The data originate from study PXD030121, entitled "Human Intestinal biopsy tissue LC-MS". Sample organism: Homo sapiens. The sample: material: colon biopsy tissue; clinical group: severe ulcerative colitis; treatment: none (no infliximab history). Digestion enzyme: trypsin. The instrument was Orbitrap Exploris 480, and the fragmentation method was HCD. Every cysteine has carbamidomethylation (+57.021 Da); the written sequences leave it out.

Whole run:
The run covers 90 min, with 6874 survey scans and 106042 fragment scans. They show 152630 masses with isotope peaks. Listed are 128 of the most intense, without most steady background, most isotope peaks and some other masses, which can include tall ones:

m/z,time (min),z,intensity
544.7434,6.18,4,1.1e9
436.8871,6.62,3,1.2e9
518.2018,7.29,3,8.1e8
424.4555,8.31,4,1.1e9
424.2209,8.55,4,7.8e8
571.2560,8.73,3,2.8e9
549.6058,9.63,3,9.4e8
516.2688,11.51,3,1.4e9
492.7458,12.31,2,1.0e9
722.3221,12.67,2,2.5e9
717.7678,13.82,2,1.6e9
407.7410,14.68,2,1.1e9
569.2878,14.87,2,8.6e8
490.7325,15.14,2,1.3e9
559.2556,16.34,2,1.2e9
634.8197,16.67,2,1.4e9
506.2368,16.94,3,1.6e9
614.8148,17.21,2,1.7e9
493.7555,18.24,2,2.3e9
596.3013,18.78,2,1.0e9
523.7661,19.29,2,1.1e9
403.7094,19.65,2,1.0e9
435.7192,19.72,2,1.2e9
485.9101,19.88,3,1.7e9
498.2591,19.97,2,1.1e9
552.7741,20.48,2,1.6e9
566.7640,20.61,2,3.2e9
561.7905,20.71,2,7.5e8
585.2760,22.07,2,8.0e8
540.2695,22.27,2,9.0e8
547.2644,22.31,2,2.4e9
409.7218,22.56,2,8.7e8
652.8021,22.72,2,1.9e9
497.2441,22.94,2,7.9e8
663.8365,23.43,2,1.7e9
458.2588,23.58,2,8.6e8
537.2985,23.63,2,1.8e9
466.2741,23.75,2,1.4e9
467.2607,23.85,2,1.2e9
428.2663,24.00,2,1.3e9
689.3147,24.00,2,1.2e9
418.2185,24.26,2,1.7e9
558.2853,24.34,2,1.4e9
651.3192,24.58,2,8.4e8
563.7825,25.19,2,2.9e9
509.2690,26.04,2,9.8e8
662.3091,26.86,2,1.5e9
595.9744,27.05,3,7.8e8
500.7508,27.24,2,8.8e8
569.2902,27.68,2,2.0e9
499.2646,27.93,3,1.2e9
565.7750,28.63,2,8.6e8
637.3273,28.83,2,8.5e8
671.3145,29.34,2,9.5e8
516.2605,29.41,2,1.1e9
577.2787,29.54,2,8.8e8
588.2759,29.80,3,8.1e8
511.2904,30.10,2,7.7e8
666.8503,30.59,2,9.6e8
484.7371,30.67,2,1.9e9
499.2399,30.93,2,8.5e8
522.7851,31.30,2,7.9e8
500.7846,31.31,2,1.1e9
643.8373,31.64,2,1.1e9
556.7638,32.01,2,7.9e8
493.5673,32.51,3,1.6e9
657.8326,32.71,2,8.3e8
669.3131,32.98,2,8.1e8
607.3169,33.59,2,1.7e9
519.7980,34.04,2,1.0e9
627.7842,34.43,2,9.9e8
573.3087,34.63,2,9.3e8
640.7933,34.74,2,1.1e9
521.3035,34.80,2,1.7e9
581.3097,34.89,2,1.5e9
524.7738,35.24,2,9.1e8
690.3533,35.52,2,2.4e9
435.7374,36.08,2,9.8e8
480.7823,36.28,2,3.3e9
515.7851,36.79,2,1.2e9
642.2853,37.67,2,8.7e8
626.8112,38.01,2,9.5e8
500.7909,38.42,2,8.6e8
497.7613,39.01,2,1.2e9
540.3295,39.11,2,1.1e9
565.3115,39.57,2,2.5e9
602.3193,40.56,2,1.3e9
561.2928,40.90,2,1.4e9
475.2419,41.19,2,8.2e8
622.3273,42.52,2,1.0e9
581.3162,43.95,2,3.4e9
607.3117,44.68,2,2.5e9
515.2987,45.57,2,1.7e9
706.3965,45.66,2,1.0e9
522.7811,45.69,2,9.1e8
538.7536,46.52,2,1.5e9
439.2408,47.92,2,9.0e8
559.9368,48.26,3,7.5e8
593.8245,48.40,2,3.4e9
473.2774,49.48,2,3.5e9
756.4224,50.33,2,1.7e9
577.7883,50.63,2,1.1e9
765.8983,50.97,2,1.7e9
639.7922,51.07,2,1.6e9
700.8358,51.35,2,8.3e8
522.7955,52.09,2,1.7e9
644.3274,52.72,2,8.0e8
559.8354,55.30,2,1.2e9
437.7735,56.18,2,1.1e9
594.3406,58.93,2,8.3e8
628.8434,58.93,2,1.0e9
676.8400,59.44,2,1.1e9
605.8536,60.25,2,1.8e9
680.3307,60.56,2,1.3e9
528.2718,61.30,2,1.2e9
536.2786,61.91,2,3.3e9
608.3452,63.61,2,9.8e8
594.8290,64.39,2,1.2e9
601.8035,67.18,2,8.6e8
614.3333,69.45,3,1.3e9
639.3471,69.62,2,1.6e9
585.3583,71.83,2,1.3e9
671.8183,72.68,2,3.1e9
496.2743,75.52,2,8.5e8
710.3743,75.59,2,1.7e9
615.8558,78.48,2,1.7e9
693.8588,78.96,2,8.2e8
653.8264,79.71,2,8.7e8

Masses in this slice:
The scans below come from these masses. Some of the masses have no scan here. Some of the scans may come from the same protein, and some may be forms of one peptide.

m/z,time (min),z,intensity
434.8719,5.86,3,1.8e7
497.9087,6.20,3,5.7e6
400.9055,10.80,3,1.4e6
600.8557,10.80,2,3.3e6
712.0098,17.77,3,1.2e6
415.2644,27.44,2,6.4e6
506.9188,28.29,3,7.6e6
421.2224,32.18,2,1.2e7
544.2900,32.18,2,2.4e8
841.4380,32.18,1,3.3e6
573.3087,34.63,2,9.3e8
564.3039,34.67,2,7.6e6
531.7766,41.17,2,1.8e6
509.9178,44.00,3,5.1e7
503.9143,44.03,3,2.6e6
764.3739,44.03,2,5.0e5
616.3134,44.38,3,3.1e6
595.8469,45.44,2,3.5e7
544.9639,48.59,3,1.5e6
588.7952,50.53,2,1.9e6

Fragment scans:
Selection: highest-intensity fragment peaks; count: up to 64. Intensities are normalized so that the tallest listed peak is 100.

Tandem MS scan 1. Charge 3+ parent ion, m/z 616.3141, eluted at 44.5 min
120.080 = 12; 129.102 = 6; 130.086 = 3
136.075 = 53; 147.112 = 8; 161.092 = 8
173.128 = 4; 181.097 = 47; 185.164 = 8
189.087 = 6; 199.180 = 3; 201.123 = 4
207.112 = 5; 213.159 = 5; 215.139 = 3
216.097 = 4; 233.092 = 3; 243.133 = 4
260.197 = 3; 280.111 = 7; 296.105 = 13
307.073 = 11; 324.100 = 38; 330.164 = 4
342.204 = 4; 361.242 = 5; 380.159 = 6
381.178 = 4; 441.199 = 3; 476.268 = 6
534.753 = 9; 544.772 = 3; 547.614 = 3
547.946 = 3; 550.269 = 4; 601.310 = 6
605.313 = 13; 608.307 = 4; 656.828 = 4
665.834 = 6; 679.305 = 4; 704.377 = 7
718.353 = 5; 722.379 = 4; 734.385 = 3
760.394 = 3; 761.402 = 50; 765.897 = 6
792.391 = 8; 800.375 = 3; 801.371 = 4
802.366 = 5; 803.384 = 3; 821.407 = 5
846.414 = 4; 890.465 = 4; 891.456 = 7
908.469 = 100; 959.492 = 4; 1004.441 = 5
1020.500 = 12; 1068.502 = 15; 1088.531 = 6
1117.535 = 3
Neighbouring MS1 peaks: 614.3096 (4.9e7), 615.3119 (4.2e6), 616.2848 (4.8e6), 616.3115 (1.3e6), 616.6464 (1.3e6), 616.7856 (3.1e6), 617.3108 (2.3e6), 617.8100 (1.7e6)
Ion assignments: 147.11 -> y1 +K; 381.18 -> y3 +SM(+15.99); 718.35 -> y6 +SHL; 846.41 -> y7 +Q; 959.49 -> y8 +L; 1088.53 -> y9 +E; 544.77 -> y9 2+; 601.31 -> y10 2+ +I; 665.83 -> y11 2+ +E; 722.38 -> y12 2+ +L; 765.90 -> y13 2+ +S; 189.09 -> b2 +TS; 129.10 -> y1-H2O; 130.09 -> y1-NH3; 656.83 -> y11-H2O 2+; 821.41 -> y14-NH3 2+; 161.09 -> a2
Best candidate: TSQSLEIELQSHLSM(+15.99)K
Confidence: high, 90%
Other candidates: nothing close
From: Keratin, type I cytoskeletal 20 (KRT20, P35900) (or a close relative)
Looks chimeric with: YCFGVEDTLK (2+), giving 260.20 -> y2; 324.10 -> b2; 361.24 -> y3; 476.27 -> y4; 605.31 -> y5; 704.38 -> y6; 761.40 -> y7; 908.47 -> y8; 1068.50 -> y9

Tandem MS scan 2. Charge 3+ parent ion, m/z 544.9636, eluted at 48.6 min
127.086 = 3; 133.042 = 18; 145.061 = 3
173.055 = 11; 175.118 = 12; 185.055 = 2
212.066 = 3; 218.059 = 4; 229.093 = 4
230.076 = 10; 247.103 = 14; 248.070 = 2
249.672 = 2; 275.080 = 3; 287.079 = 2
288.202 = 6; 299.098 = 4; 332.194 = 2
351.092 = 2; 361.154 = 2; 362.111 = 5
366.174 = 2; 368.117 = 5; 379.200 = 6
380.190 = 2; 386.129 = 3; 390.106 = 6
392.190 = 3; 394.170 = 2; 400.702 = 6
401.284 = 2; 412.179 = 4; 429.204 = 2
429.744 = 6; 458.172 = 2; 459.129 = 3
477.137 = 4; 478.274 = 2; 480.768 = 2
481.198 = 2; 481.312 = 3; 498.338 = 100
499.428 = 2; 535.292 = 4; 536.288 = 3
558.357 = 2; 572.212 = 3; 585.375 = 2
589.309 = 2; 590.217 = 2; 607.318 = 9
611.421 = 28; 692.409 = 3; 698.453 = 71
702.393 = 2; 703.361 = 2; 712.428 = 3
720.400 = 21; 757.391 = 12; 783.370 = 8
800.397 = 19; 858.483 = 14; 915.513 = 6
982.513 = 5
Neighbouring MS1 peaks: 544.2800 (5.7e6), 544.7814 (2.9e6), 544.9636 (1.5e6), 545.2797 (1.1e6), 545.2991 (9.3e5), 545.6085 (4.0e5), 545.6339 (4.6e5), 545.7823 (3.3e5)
Ion assignments: 175.12 -> y1 +R; 589.31 -> y4 +K(+43.01)QD; 800.40 -> y6 +PN; 400.70 -> y6 2+; 380.19 -> b3 +ELH; 607.32 -> b5 +IN; 720.40 -> b6 +L; 783.37 -> y6-NH3; 392.19 -> y6-NH3 2+; 702.39 -> b6-H2O; 692.41 -> a6
Best candidate: ELHINLIPNK(+43.01)QDR
Confidence: high, 85%
Other candidates: another sequence or form (very low, 15%)
From: Heat shock protein HSP 90-alpha (HSP90AA1, P07900)

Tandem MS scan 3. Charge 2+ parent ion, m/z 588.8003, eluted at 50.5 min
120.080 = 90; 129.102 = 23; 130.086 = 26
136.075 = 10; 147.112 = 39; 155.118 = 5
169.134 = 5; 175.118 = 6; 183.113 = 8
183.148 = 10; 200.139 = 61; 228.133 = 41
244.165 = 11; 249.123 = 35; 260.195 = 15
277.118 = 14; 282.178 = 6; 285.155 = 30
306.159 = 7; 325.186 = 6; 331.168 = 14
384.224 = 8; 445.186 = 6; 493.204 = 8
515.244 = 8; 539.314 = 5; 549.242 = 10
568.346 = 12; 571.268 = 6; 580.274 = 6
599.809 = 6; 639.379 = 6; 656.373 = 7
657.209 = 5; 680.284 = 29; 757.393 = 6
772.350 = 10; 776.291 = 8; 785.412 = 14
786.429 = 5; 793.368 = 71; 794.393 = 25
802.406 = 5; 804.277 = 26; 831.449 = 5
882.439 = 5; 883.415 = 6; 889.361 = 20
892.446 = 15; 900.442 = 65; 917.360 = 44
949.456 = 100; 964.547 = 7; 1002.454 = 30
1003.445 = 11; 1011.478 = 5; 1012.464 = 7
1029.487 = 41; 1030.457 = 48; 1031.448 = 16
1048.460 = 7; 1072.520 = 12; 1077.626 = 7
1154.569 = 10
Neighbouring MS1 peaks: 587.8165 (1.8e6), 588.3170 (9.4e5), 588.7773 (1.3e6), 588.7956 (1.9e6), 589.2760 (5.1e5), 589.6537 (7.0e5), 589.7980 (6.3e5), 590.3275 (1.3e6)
Ion assignments: 175.12 -> y1 +R; 306.16 -> y2 +M; 549.24 -> y4 +NE; 680.28 -> y5 +M; 793.37 -> y6 +I; 949.46 -> y8 +GV; 228.13 -> b2 +NL; 285.16 -> b3 +G; 384.22 -> b4 +V; 200.14 -> a2
Best candidate: NLGVIMNEMR
Confidence: high, 90%
Other candidates: nothing close
From: Keratin, type I cytoskeletal 20 (KRT20, P35900) (or a close relative)

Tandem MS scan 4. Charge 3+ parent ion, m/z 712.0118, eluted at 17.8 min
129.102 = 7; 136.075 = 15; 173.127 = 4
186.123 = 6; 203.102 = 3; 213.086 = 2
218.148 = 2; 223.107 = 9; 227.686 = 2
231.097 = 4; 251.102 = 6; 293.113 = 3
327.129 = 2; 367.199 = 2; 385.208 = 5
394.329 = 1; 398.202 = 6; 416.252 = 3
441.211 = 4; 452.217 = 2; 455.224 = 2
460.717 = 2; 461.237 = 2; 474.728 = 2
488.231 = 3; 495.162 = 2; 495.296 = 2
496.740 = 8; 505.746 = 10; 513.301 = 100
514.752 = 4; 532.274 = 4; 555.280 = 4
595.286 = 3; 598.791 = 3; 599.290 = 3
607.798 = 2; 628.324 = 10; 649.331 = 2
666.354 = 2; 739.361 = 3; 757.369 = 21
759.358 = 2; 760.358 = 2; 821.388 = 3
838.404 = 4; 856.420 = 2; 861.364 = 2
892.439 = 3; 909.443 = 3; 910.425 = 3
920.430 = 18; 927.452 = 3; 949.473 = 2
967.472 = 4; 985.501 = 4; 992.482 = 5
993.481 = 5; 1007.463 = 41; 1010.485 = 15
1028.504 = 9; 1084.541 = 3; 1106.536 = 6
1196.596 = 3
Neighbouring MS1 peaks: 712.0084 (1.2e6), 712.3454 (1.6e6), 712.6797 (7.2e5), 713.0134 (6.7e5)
Ion assignments: 218.15 -> y2 +AK; 416.25 -> y4 +PT; 513.30 -> y5 +P; 628.32 -> y6 +D; 757.37 -> y7 +E; 920.43 -> y8 +Y; 460.72 -> y8 2+; 1007.46 -> y9 +S; 1106.54 -> y10 +V; 231.10 -> b2 +ET; 856.42 -> b8; 927.45 -> b9 +A; 1028.50 -> b10 +T; 514.75 -> b10 2+; 607.80 -> b12 2+ +VS; 129.10 -> y1-H2O; 495.30 -> y5-H2O; 739.36 -> y7-H2O; 595.29 -> y11-H2O 2+; 213.09 -> b2-H2O; 398.20 -> b4-H2O; 666.35 -> b6-H2O; 838.40 -> b8-H2O; 909.44 -> b9-H2O; 910.43 -> b9-NH3; 455.22 -> b9-H2O 2+; 1010.49 -> b10-H2O; 505.75 -> b10-H2O 2+; 555.28 -> b11-H2O 2+; 1196.60 -> b12-H2O; 598.79 -> b12-H2O 2+; 599.29 -> b12-NH3 2+; 203.10 -> a2; 186.12 -> int GK; 223.11 -> int SY-CO; 251.10 -> int SY; 293.11 -> int YE; 441.21 -> int PK(+43.01)GD; 136.08 -> immonium Y
Best candidate: ETGKPK(+43.01)GDATVSYEDPPTAK
Confidence: moderate, 70%
Other candidates: ETGK(+43.01)PKGDATVSYEDPPTAK (very low, 15%)
Positional isomers that this scan does not fully resolve.
From: RNA-binding protein EWS (EWSR1, Q01844)

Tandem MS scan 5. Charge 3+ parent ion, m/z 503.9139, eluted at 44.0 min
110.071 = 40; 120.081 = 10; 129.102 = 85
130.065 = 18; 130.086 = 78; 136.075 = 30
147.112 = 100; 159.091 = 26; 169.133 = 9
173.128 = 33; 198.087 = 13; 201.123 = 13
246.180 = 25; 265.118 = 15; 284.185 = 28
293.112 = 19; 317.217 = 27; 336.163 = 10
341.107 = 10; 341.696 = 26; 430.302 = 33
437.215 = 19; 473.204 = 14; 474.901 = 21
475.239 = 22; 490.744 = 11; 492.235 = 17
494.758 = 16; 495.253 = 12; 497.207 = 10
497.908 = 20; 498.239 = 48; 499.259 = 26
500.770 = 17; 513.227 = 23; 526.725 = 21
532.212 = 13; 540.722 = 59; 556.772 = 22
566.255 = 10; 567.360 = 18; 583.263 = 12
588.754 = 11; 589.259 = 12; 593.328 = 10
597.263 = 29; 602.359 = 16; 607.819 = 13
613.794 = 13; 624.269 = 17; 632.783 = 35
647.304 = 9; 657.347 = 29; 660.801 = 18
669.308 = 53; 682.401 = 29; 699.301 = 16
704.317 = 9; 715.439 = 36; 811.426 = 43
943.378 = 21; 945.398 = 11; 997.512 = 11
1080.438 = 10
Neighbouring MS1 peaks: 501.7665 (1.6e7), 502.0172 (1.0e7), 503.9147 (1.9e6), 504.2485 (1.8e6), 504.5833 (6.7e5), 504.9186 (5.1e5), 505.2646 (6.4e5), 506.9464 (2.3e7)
Ion assignments: 147.11 -> y1 +K; 246.18 -> y2 +V; 317.22 -> y3 +A; 430.30 -> y4 +L; 567.36 -> y5 +H; 284.19 -> y5 2+; 341.70 -> y6 2+ +D; 811.43 -> y7 +E; 997.51 -> y8 +W; 499.26 -> y8 2+; 556.77 -> y9 2+ +D; 613.79 -> y10 2+ +N; 474.90 -> y12 3+ +LT(-18.01); 201.12 -> b2 +SL; 513.23 -> b5 +T(-18.01)ND; 943.38 -> b8 +WED; 1080.44 -> b9 +H; 540.72 -> b9 2+; 597.26 -> b10 2+ +L; 632.78 -> b11 2+ +A; 129.10 -> y1-H2O; 130.09 -> y1-NH3; 490.74 -> y8-NH3 2+; 532.21 -> b9-NH3 2+; 588.75 -> b10-NH3 2+; 624.27 -> b11-NH3 2+; 173.13 -> a2; 497.91 -> prec-H2O 3+; 498.24 -> prec-NH3 3+; 198.09 -> int T(-18.01)N; 437.22 -> int DHLA; 110.07 -> immonium H; 159.09 -> immonium W; 475.24 -> y12 3+ M+1; 589.26 -> b10-NH3 2+ M+1
Best candidate: SLT(-18.01)NDWEDHLAVK
Confidence: high, 85%
Other candidates: another sequence or form (very low, 15%)
From: Heat shock protein HSP 90-alpha (HSP90AA1, P07900) (or a close relative)

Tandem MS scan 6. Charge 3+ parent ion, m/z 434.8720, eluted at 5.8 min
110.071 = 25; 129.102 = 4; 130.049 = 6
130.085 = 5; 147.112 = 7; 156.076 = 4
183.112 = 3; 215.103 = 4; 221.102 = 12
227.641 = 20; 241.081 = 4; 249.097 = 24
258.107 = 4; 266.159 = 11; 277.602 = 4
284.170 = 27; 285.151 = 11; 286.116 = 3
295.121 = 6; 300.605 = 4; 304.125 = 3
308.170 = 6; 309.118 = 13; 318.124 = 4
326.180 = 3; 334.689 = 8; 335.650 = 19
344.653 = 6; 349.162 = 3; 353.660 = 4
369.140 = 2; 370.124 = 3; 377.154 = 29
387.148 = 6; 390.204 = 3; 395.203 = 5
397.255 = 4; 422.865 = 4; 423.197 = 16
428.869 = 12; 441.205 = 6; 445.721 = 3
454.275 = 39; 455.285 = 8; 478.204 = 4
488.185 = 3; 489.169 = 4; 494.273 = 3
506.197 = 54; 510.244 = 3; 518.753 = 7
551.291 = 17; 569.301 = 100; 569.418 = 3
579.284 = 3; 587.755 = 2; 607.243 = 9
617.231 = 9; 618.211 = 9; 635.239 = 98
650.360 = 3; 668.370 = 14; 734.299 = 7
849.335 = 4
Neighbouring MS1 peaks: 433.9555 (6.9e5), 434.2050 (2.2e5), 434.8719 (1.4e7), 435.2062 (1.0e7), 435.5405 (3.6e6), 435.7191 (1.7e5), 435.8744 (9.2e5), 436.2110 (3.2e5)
Ion assignments: 147.11 -> y1 +K; 284.17 -> y2 +H; 397.26 -> y3 +L; 454.28 -> y4 +G; 227.64 -> y4 2+; 569.30 -> y5 +D; 285.15 -> y5 2+; 668.37 -> y6 +V; 334.69 -> y6 2+; 518.75 -> y9 2+ +QE(-18.01)E; 506.20 -> b4; 635.24 -> b5 +E; 318.12 -> b5 2+; 849.34 -> b7 +VD; 129.10 -> y1-H2O; 130.09 -> y1-NH3; 266.16 -> y2-H2O; 551.29 -> y5-H2O; 650.36 -> y6-H2O; 390.20 -> y7-H2O 2+; 445.72 -> y8-H2O 2+; 510.24 -> y9-NH3 2+; 249.10 -> b2-H2O; 377.15 -> b3-H2O; 488.19 -> b4-H2O; 489.17 -> b4-NH3; 617.23 -> b5-H2O; 618.21 -> b5-NH3; 309.12 -> b5-H2O 2+; 478.20 -> a4; 607.24 -> a5; 428.87 -> prec-H2O 3+; 215.10 -> int VD; 241.08 -> int E(-18.01)E; 308.17 -> int GLH; 369.14 -> int QE(-18.01)E; 423.20 -> int DGLH; 110.07 -> immonium H
Best candidate: EHQE(-18.01)EVDGLHK
Confidence: low, 60%
Other candidates: EHQEE(-18.01)VDGLHK (very low, 20%); E(-18.01)HQEEVDGLHK (very low, 5%)
Positional isomers that this scan does not fully resolve.
From: Keratin, type I cytoskeletal 20 (KRT20, P35900) (or a close relative)

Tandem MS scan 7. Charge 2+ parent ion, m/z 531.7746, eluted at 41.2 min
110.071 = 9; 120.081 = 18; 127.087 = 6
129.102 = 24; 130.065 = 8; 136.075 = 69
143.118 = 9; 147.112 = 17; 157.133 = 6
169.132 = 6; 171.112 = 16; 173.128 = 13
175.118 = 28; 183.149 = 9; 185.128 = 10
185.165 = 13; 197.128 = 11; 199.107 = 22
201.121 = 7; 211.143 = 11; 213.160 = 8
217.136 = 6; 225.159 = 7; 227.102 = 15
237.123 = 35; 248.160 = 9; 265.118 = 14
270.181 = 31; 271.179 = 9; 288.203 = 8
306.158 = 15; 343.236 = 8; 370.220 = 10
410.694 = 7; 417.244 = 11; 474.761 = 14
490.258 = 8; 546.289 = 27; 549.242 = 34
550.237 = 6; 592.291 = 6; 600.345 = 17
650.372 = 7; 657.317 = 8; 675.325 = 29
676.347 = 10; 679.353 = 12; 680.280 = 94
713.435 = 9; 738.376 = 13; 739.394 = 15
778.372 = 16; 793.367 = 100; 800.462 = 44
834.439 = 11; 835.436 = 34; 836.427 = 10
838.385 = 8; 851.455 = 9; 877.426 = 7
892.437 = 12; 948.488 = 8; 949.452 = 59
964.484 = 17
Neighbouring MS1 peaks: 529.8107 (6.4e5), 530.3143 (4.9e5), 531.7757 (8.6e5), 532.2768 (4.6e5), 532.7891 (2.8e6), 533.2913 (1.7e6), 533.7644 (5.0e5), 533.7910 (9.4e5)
Against scan 3, this peptide measures about 114.05 Da lighter. Recurring here: scan 3's y1, y2, y4, y5, y6 and y8.
Ion assignments: 175.12 -> y1 +R; 306.16 -> y2 +M; 549.24 -> y4 +NE; 680.28 -> y5 +M; 793.37 -> y6 +I; 892.44 -> y7 +V; 949.45 -> y8 +G; 171.11 -> b2 +LG; 270.18 -> b3 +V; 143.12 -> a2
Best candidate: LGVIMNEMR
Confidence: very high, 99%
Other candidates: nothing close
From: Keratin, type I cytoskeletal 20 (KRT20, P35900) (or a close relative)

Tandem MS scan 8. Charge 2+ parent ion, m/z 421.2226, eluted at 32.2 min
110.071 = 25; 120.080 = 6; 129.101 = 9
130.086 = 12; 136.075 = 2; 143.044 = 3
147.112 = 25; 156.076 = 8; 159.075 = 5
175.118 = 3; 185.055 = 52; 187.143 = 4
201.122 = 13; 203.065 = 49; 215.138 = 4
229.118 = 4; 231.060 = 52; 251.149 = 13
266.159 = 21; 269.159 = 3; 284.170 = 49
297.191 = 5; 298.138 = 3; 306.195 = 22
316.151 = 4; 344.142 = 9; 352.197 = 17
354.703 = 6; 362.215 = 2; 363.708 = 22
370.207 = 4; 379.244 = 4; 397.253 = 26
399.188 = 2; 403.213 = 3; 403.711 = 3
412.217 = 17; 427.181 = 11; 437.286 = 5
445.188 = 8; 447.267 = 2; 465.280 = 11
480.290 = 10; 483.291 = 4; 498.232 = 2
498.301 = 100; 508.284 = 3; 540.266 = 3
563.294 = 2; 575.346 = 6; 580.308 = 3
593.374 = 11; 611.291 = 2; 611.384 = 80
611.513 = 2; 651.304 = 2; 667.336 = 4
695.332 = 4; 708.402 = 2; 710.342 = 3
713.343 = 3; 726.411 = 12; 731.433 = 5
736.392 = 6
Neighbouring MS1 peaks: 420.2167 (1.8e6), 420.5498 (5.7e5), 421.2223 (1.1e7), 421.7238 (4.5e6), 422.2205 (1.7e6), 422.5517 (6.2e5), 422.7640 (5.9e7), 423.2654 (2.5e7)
Ion assignments: 147.11 -> y1 +K; 284.17 -> y2 +H; 397.25 -> y3 +L; 498.30 -> y4 +T; 611.38 -> y5 +L; 306.20 -> y5 2+; 726.41 -> y6 +D; 363.71 -> y6 2+; 231.06 -> b2 +DD; 344.14 -> b3 +L; 445.19 -> b4 +T; 695.33 -> b6 +LH; 129.10 -> y1-H2O; 130.09 -> y1-NH3; 266.16 -> y2-H2O; 379.24 -> y3-H2O; 480.29 -> y4-H2O; 593.37 -> y5-H2O; 297.19 -> y5-H2O 2+; 708.40 -> y6-H2O; 354.70 -> y6-H2O 2+; 427.18 -> b4-H2O; 540.27 -> b5-H2O; 203.07 -> a2; 316.15 -> a3; 667.34 -> a6; 412.22 -> prec-H2O 2+; 187.14 -> int LT-CO; 201.12 -> int DL-CO; 215.14 -> int LT; 229.12 -> int DL; 251.15 -> int LH; 352.20 -> int TLH; 465.28 -> int LTLH; 110.07 -> immonium H
Best candidate: DDLTLHK
Confidence: very high, 99%
Other candidates: nothing close
From: Keratin, type I cytoskeletal 20 (KRT20, P35900) (or a close relative)

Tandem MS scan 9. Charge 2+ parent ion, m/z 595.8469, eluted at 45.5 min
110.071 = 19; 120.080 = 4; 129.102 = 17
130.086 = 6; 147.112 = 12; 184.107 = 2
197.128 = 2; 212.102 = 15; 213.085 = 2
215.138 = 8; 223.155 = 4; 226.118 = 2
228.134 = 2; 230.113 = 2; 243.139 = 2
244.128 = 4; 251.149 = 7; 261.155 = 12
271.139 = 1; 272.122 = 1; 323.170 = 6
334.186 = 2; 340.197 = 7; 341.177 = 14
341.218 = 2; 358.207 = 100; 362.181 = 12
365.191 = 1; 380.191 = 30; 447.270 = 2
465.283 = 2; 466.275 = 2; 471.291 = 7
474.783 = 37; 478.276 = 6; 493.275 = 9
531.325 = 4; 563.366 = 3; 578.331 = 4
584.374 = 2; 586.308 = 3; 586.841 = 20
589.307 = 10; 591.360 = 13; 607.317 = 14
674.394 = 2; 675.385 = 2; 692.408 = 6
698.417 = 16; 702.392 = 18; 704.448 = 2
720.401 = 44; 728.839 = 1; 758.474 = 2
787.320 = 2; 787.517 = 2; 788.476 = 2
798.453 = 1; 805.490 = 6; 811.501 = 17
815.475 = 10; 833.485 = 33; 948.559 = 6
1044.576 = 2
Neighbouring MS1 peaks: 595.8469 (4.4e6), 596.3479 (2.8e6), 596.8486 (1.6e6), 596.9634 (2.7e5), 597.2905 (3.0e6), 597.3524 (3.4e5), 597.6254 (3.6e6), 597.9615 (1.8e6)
Relative to scan 2, the neutral mass is about 442.19 Da lighter. Recurring here: that scan's b3, b5 and b6. Shifted by that mass: scan 2's y6 to 358.21 (y3 here).
Ion assignments: 147.11 -> y1 +K; 261.16 -> y2 +N; 358.21 -> y3 +P; 471.29 -> y4 +I; 584.37 -> y5 +L; 698.42 -> y6 +N; 811.50 -> y7 +I; 948.56 -> y8 +H; 474.78 -> y8 2+; 531.33 -> y9 2+ +L; 380.19 -> b3 +ELH; 493.28 -> b4 +I; 607.32 -> b5 +N; 720.40 -> b6 +L; 833.49 -> b7 +I; 1044.58 -> b9 +PN; 129.10 -> y1-H2O; 130.09 -> y1-NH3; 244.13 -> y2-NH3; 340.20 -> y3-H2O; 341.18 -> y3-NH3; 362.18 -> b3-H2O; 589.31 -> b5-H2O; 702.39 -> b6-H2O; 815.48 -> b7-H2O; 215.14 -> a2; 465.28 -> a4; 692.41 -> a6; 805.49 -> a7; 586.84 -> prec-H2O 2+; 184.11 -> int PN-CO; 212.10 -> int PN; 223.16 -> int LH-CO; 228.13 -> int IN; 251.15 -> int LH; 341.22 -> int INL; 365.19 -> int HIN; 478.28 -> int LHIN; 110.07 -> immonium H
Best candidate: ELHINLIPNK
Confidence: very high, 99%
Other candidates: nothing close
From: Heat shock protein HSP 90-alpha (HSP90AA1, P07900) (or a close relative)

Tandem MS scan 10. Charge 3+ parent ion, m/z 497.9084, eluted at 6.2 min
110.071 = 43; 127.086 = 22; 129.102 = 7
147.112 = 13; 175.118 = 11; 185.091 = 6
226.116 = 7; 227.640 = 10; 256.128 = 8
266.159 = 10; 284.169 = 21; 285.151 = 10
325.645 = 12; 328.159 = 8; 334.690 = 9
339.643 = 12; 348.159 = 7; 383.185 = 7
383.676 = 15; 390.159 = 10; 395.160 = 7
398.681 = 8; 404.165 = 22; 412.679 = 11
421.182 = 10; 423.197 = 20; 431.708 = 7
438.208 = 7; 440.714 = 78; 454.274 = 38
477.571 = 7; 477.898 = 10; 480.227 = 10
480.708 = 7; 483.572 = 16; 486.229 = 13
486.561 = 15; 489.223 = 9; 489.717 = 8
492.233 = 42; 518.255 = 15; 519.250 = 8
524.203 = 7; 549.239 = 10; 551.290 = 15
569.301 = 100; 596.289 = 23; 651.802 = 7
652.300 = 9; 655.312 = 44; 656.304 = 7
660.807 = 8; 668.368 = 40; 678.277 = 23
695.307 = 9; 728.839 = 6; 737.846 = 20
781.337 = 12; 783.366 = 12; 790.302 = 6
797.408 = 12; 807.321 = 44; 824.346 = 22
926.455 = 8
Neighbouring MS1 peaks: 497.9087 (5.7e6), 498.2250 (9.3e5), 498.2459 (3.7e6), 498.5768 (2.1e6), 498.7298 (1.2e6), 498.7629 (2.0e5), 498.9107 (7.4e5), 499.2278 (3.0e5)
Ion assignments: 147.11 -> y1 +K; 284.17 -> y2 +H; 454.27 -> y4 +GL; 227.64 -> y4 2+; 569.30 -> y5 +D; 285.15 -> y5 2+; 668.37 -> y6 +V; 334.69 -> y6 2+; 797.41 -> y7 +E; 926.46 -> y8 +E; 596.29 -> y10 2+ +HQ; 660.81 -> y11 2+ +E; 438.21 -> b3 +K(+43.01)EH; 695.31 -> b5 +QE; 348.16 -> b5 2+; 824.35 -> b6 +E; 412.68 -> b6 2+; 129.10 -> y1-H2O; 266.16 -> y2-H2O; 551.29 -> y5-H2O; 519.25 -> y9-NH3 2+; 651.80 -> y11-H2O 2+; 652.30 -> y11-NH3 2+; 421.18 -> b3-NH3; 549.24 -> b4-NH3; 678.28 -> b5-NH3; 339.64 -> b5-NH3 2+; 807.32 -> b6-NH3; 404.17 -> b6-NH3 2+; 492.23 -> prec-NH3 3+; 423.20 -> int DGLH; 524.20 -> int EHQE; 110.07 -> immonium H
Best candidate: K(+43.01)EHQEEVDGLHK
Confidence: moderate, 65%
Other candidates: (+43.01)-KEHQEEVDGLHK (very low, 25%)
Positional isomers that this scan does not fully resolve.
From: Keratin, type I cytoskeletal 20 (KRT20, P35900) (or a close relative)

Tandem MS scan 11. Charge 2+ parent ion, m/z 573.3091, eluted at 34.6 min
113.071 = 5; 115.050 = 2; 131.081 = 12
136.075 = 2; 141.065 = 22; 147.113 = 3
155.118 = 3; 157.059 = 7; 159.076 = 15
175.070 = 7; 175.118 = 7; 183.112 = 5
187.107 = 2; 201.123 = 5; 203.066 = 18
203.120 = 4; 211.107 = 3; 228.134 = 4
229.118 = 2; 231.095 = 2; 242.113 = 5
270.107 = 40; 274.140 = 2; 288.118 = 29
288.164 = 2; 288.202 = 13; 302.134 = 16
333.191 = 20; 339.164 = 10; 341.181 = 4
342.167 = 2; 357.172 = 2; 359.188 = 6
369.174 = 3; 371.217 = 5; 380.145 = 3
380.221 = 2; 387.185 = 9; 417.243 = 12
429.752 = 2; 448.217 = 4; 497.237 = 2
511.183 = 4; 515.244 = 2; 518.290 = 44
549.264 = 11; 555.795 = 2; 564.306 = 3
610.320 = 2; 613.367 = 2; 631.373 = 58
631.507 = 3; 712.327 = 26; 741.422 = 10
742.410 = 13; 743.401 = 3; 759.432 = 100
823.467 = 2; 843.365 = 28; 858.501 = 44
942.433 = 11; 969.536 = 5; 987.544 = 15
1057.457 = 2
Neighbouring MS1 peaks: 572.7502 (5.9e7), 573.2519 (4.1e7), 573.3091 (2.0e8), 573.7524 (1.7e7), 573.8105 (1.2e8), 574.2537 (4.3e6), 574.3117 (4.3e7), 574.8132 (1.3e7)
Ion assignments: 175.12 -> y1 +R; 288.20 -> y2 +L; 417.24 -> y3 +E; 518.29 -> y4 +T; 631.37 -> y5 +L; 759.43 -> y6 +Q; 380.22 -> y6 2+; 858.50 -> y7 +V; 429.75 -> y7 2+; 987.54 -> y8 +E; 159.08 -> b2 +GT; 288.12 -> b3 +E; 387.19 -> b4 +V; 515.24 -> b5 +Q; 613.37 -> y5-H2O; 741.42 -> y6-H2O; 742.41 -> y6-NH3; 371.22 -> y6-H2O 2+; 969.54 -> y8-H2O; 141.07 -> b2-H2O; 270.11 -> b3-H2O; 369.17 -> b4-H2O; 497.24 -> b5-H2O; 610.32 -> b6-H2O; 131.08 -> a2; 359.19 -> a4; 564.31 -> prec-H2O 2+; 201.12 -> int EV-CO; 211.11 -> int EV-H2O; 228.13 -> int VQ; 229.12 -> int EV; 231.10 -> int TE
Best candidate: GTEVQLTELR
Confidence: very high, 99%
Other candidates: nothing close
From: Keratin, type I cytoskeletal 20 (KRT20, P35900) (or a close relative)
Looks chimeric with: SDVMYTDWK (2+), giving 147.11 -> y1; 203.07 -> b2; 302.13 -> b3; 333.19 -> y2; 448.22 -> y3; 549.26 -> y4; 712.33 -> y5; 843.37 -> y6; 942.43 -> y7; 1057.46 -> y8

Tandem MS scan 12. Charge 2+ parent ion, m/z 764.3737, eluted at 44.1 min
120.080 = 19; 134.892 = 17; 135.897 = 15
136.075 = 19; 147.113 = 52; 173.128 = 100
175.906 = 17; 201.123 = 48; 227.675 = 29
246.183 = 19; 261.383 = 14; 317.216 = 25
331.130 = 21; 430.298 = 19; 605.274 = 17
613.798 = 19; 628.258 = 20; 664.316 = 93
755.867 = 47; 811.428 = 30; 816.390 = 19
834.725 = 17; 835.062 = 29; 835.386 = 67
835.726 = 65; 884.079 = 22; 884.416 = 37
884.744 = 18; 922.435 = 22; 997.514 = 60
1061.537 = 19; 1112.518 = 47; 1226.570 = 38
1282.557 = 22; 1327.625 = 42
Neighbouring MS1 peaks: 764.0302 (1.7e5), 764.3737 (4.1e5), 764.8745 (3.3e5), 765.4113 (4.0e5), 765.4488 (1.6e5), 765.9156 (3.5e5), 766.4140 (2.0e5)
Relative to scan 5, this peptide measures about 18.01 Da heavier. Shared peaks include scan 5's b2, y1, y2, y3, y4, y7, y8 and y10 2+.
Ion assignments: 147.11 -> y1 +K; 246.18 -> y2 +V; 317.22 -> y3 +A; 430.30 -> y4 +L; 811.43 -> y7 +EDH; 997.51 -> y8 +W; 1112.52 -> y9 +D; 1226.57 -> y10 +N; 613.80 -> y10 2+; 1327.63 -> y11 +T; 664.32 -> y11 2+; 201.12 -> b2 +SL; 1282.56 -> b11; 605.27 -> y10-NH3 2+; 173.13 -> a2; 755.87 -> prec-NH3 2+
Best candidate: SLTNDWEDHLAVK
Confidence: very high, 99%
Other candidates: nothing close
From: Heat shock protein HSP 90-alpha (HSP90AA1, P07900) (or a close relative)

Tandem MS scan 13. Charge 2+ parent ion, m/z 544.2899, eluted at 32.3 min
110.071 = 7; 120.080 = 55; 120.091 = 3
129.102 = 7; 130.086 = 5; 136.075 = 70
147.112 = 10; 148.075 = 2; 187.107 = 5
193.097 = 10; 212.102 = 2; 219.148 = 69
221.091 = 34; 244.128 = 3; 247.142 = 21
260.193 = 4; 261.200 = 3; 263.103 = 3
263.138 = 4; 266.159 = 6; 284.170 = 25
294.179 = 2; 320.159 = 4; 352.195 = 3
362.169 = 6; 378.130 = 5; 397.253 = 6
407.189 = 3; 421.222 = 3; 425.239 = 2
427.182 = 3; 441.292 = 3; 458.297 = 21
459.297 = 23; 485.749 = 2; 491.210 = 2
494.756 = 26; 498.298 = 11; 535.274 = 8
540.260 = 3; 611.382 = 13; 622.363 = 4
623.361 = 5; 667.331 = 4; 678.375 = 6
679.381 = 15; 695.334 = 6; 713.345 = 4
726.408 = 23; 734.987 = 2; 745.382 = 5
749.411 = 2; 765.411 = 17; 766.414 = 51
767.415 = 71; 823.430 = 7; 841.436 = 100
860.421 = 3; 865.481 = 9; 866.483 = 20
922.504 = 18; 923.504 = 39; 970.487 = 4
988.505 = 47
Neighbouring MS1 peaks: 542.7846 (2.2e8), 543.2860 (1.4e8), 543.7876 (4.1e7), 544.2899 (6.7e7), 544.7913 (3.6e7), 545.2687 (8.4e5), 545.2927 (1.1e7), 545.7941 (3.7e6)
Against scan 8, the neutral mass is about 246.13 Da heavier. The two peak together, so the shorter may have broken off the longer in the ion source. Shared peaks include that scan's y1, y2, y3, y4, y5 and y6.
Ion assignments: 147.11 -> y1 +K; 284.17 -> y2 +H; 397.25 -> y3 +L; 498.30 -> y4 +T; 611.38 -> y5 +L; 726.41 -> y6 +D; 841.44 -> y7 +D; 421.22 -> y7 2+; 988.51 -> y8 +F; 494.76 -> y8 2+; 247.14 -> b2 +VF; 362.17 -> b3 +D; 129.10 -> y1-H2O; 130.09 -> y1-NH3; 266.16 -> y2-H2O; 823.43 -> y7-H2O; 970.49 -> y8-H2O; 485.75 -> y8-H2O 2+; 219.15 -> a2; 263.10 -> int FD; 352.20 -> int TLH; 378.13 -> int FDD; 491.21 -> int FDDL; 110.07 -> immonium H; 120.08 -> immonium F
Best candidate: VFDDLTLHK
Confidence: very high, 99%
Other candidates: nothing close
From: Keratin, type I cytoskeletal 20 (KRT20, P35900) (or a close relative)
Looks chimeric with: YGVSGYPTLK (2+), giving 221.09 -> b2; 260.19 -> y2; 320.16 -> b3; 407.19 -> b4; 458.30 -> y4; 678.38 -> y6; 765.41 -> y7

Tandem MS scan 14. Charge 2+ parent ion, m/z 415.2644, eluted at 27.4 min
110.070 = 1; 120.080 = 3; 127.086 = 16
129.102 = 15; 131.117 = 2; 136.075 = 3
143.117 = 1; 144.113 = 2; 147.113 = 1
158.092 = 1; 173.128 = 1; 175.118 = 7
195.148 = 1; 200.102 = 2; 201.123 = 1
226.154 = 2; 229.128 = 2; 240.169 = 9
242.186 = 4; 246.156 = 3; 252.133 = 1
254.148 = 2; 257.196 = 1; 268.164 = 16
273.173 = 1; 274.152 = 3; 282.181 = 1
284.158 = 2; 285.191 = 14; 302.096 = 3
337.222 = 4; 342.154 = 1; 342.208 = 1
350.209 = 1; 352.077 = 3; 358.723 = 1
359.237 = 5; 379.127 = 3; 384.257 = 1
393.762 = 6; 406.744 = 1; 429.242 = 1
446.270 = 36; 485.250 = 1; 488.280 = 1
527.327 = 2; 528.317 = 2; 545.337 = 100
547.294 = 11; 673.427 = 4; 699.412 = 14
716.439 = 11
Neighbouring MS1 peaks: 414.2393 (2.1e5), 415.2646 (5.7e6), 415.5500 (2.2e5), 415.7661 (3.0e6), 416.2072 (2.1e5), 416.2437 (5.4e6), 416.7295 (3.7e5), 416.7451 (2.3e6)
Ion assignments: 175.12 -> y1 +R; 246.16 -> y2 +A; 359.24 -> y3 +L; 446.27 -> y4 +S; 545.34 -> y5 +V; 273.17 -> y5 2+; 716.44 -> y6 +K(+43.01); 358.72 -> y6 2+; 285.19 -> b2 +LK(+43.01); 384.26 -> b3 +V; 158.09 -> y1-NH3; 229.13 -> y2-NH3; 342.21 -> y3-NH3; 429.24 -> y4-NH3; 527.33 -> y5-H2O; 528.32 -> y5-NH3; 699.41 -> y6-NH3; 350.21 -> y6-NH3 2+; 268.16 -> b2-NH3; 257.20 -> a2; 173.13 -> int SL-CO; 201.12 -> int SL
Best candidate: LK(+43.01)VSLAR
Confidence: high, 90%
Other candidates: nothing close
From: RNA-binding protein EWS (EWSR1, Q01844)

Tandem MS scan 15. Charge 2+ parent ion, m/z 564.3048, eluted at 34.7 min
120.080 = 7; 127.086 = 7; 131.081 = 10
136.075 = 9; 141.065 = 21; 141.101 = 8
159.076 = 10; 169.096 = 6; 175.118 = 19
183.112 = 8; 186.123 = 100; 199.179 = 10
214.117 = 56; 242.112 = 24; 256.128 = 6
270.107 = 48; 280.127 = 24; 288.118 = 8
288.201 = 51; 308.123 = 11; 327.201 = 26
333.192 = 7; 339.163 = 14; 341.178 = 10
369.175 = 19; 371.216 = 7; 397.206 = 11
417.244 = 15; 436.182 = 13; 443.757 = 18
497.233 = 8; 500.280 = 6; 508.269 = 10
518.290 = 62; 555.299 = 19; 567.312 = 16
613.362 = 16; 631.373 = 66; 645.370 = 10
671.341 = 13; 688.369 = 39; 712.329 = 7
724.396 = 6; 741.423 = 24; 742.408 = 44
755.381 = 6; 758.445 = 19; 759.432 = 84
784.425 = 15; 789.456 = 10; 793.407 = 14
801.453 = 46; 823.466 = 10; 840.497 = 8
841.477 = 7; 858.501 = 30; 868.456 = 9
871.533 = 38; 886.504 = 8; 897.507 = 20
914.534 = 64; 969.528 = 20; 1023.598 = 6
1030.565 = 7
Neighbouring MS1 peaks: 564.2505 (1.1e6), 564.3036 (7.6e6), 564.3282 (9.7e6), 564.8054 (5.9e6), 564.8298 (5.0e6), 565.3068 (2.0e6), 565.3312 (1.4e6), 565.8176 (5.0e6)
Compared with scan 11, the neutral mass is about 18.01 Da lighter. The peaks in common include that scan's b2, y1, y2, y3, y4, y5, y6 and y7. Moved by the same mass: scan 11's b3 to 270.11, b4 to 369.18, b5 to 497.23, y8 to 969.53.
Ion assignments: 175.12 -> y1 +R; 288.20 -> y2 +L; 417.24 -> y3 +E; 518.29 -> y4 +T; 631.37 -> y5 +L; 759.43 -> y6 +Q; 858.50 -> y7 +V; 969.53 -> y8 +E(-18.01); 159.08 -> b2 +GT; 270.11 -> b3 +E(-18.01); 369.18 -> b4 +V; 497.23 -> b5 +Q; 500.28 -> y4-H2O; 613.36 -> y5-H2O; 741.42 -> y6-H2O; 742.41 -> y6-NH3; 371.22 -> y6-H2O 2+; 840.50 -> y7-H2O; 841.48 -> y7-NH3; 141.07 -> b2-H2O; 131.08 -> a2; 242.11 -> a3; 341.18 -> a4; 555.30 -> prec-H2O 2+; 339.16 -> int E(-18.01)VQ
Best candidate: GTE(-18.01)VQLTELR
Confidence: moderate, 75%
Other candidates: GT(-18.01)EVQLTELR (very low, 5%); another sequence or form (very low, 20%)
Positional isomers that this scan does not fully resolve.
From: Keratin, type I cytoskeletal 20 (KRT20, P35900) (or a close relative)

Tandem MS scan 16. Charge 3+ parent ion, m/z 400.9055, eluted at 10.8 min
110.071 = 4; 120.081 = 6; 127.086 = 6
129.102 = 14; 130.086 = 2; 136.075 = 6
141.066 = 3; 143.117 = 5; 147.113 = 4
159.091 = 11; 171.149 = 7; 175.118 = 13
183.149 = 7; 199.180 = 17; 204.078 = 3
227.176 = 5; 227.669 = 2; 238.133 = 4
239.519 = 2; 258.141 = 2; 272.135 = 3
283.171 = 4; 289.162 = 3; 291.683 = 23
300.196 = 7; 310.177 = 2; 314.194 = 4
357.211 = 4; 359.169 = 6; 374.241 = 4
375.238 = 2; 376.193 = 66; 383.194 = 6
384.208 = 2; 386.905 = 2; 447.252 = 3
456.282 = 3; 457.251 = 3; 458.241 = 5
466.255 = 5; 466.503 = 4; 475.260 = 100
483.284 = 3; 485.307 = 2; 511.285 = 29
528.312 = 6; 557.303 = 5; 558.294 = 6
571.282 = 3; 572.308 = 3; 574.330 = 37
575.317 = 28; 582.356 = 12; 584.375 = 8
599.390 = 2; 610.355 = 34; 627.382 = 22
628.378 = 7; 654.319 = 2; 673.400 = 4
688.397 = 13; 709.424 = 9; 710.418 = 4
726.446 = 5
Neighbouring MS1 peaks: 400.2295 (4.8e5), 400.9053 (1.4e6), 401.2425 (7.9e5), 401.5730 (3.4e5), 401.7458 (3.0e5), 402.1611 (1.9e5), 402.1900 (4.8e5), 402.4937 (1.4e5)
Ion assignments: 175.12 -> y1 +R; 289.16 -> y2 +N; 376.19 -> y3 +S; 475.26 -> y4 +V; 238.13 -> y4 2+; 574.33 -> y5 +V; 673.40 -> y6 +V; 357.21 -> b3 +KVE; 528.31 -> b4 +K(+43.01); 627.38 -> b5 +V; 314.19 -> b5 2+; 726.45 -> b6 +V; 272.14 -> y2-NH3; 359.17 -> y3-NH3; 457.25 -> y4-H2O; 458.24 -> y4-NH3; 557.30 -> y5-NH3; 511.29 -> b4-NH3; 610.36 -> b5-NH3; 709.42 -> b6-NH3; 599.39 -> a5
Best candidate: KVEK(+43.01)VVVSNR
Confidence: high, 90%
Other candidates: nothing close
From: Heat shock protein HSP 90-alpha (HSP90AA1, P07900)

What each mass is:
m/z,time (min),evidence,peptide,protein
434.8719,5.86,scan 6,EHQE(-18.01)EVDGLHK (site uncertain),KRT20 (or a close relative)
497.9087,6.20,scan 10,K(+43.01)EHQEEVDGLHK (site uncertain),KRT20 (or a close relative)
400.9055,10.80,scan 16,KVEK(+43.01)VVVSNR,HSP90AA1
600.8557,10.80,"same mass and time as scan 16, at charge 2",KVEK(+43.01)VVVSNR,HSP90AA1
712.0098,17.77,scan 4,ETGKPK(+43.01)GDATVSYEDPPTAK (site uncertain),EWSR1
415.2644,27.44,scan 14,LK(+43.01)VSLAR,EWSR1
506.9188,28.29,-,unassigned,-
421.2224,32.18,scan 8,DDLTLHK,KRT20 (or a close relative)
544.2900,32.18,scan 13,VFDDLTLHK,KRT20 (or a close relative)
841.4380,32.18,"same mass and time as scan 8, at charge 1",DDLTLHK,KRT20 (or a close relative)
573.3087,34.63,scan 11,GTEVQLTELR,KRT20 (or a close relative)
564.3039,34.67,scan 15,GTE(-18.01)VQLTELR (site uncertain),KRT20 (or a close relative)
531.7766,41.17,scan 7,LGVIMNEMR,KRT20 (or a close relative)
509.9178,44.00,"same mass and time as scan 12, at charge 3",SLTNDWEDHLAVK,HSP90AA1 (or a close relative)
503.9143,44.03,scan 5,SLT(-18.01)NDWEDHLAVK,HSP90AA1 (or a close relative)
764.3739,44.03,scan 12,SLTNDWEDHLAVK,HSP90AA1 (or a close relative)
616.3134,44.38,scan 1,TSQSLEIELQSHLSM(+15.99)K,KRT20 (or a close relative)
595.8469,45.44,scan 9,ELHINLIPNK,HSP90AA1 (or a close relative)
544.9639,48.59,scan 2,ELHINLIPNK(+43.01)QDR,HSP90AA1
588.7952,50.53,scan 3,NLGVIMNEMR,KRT20 (or a close relative)

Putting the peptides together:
- Scans 1, 3, 6, 7, 8, 10, 11, 13 and 15: 8 peptides of Keratin, type I cytoskeletal 20 (KRT20, P35900). These scans cover residues 179-187, 206-217, 234-243, 281-290 and 292-307 of its 424 residues.
- Scans 2, 5, 9, 12 and 16: 4 peptides of Heat shock protein HSP 90-alpha (HSP90AA1, P07900). These scans cover residues 75-87, 315-327 and 582-591 of its 732 residues. 2 of the peptides could also come from a close relative.
- Scans 4 and 14: 2 peptides of RNA-binding protein EWS (EWSR1, Q01844). These scans cover residues 405-424 and 440-446 of its 656 residues.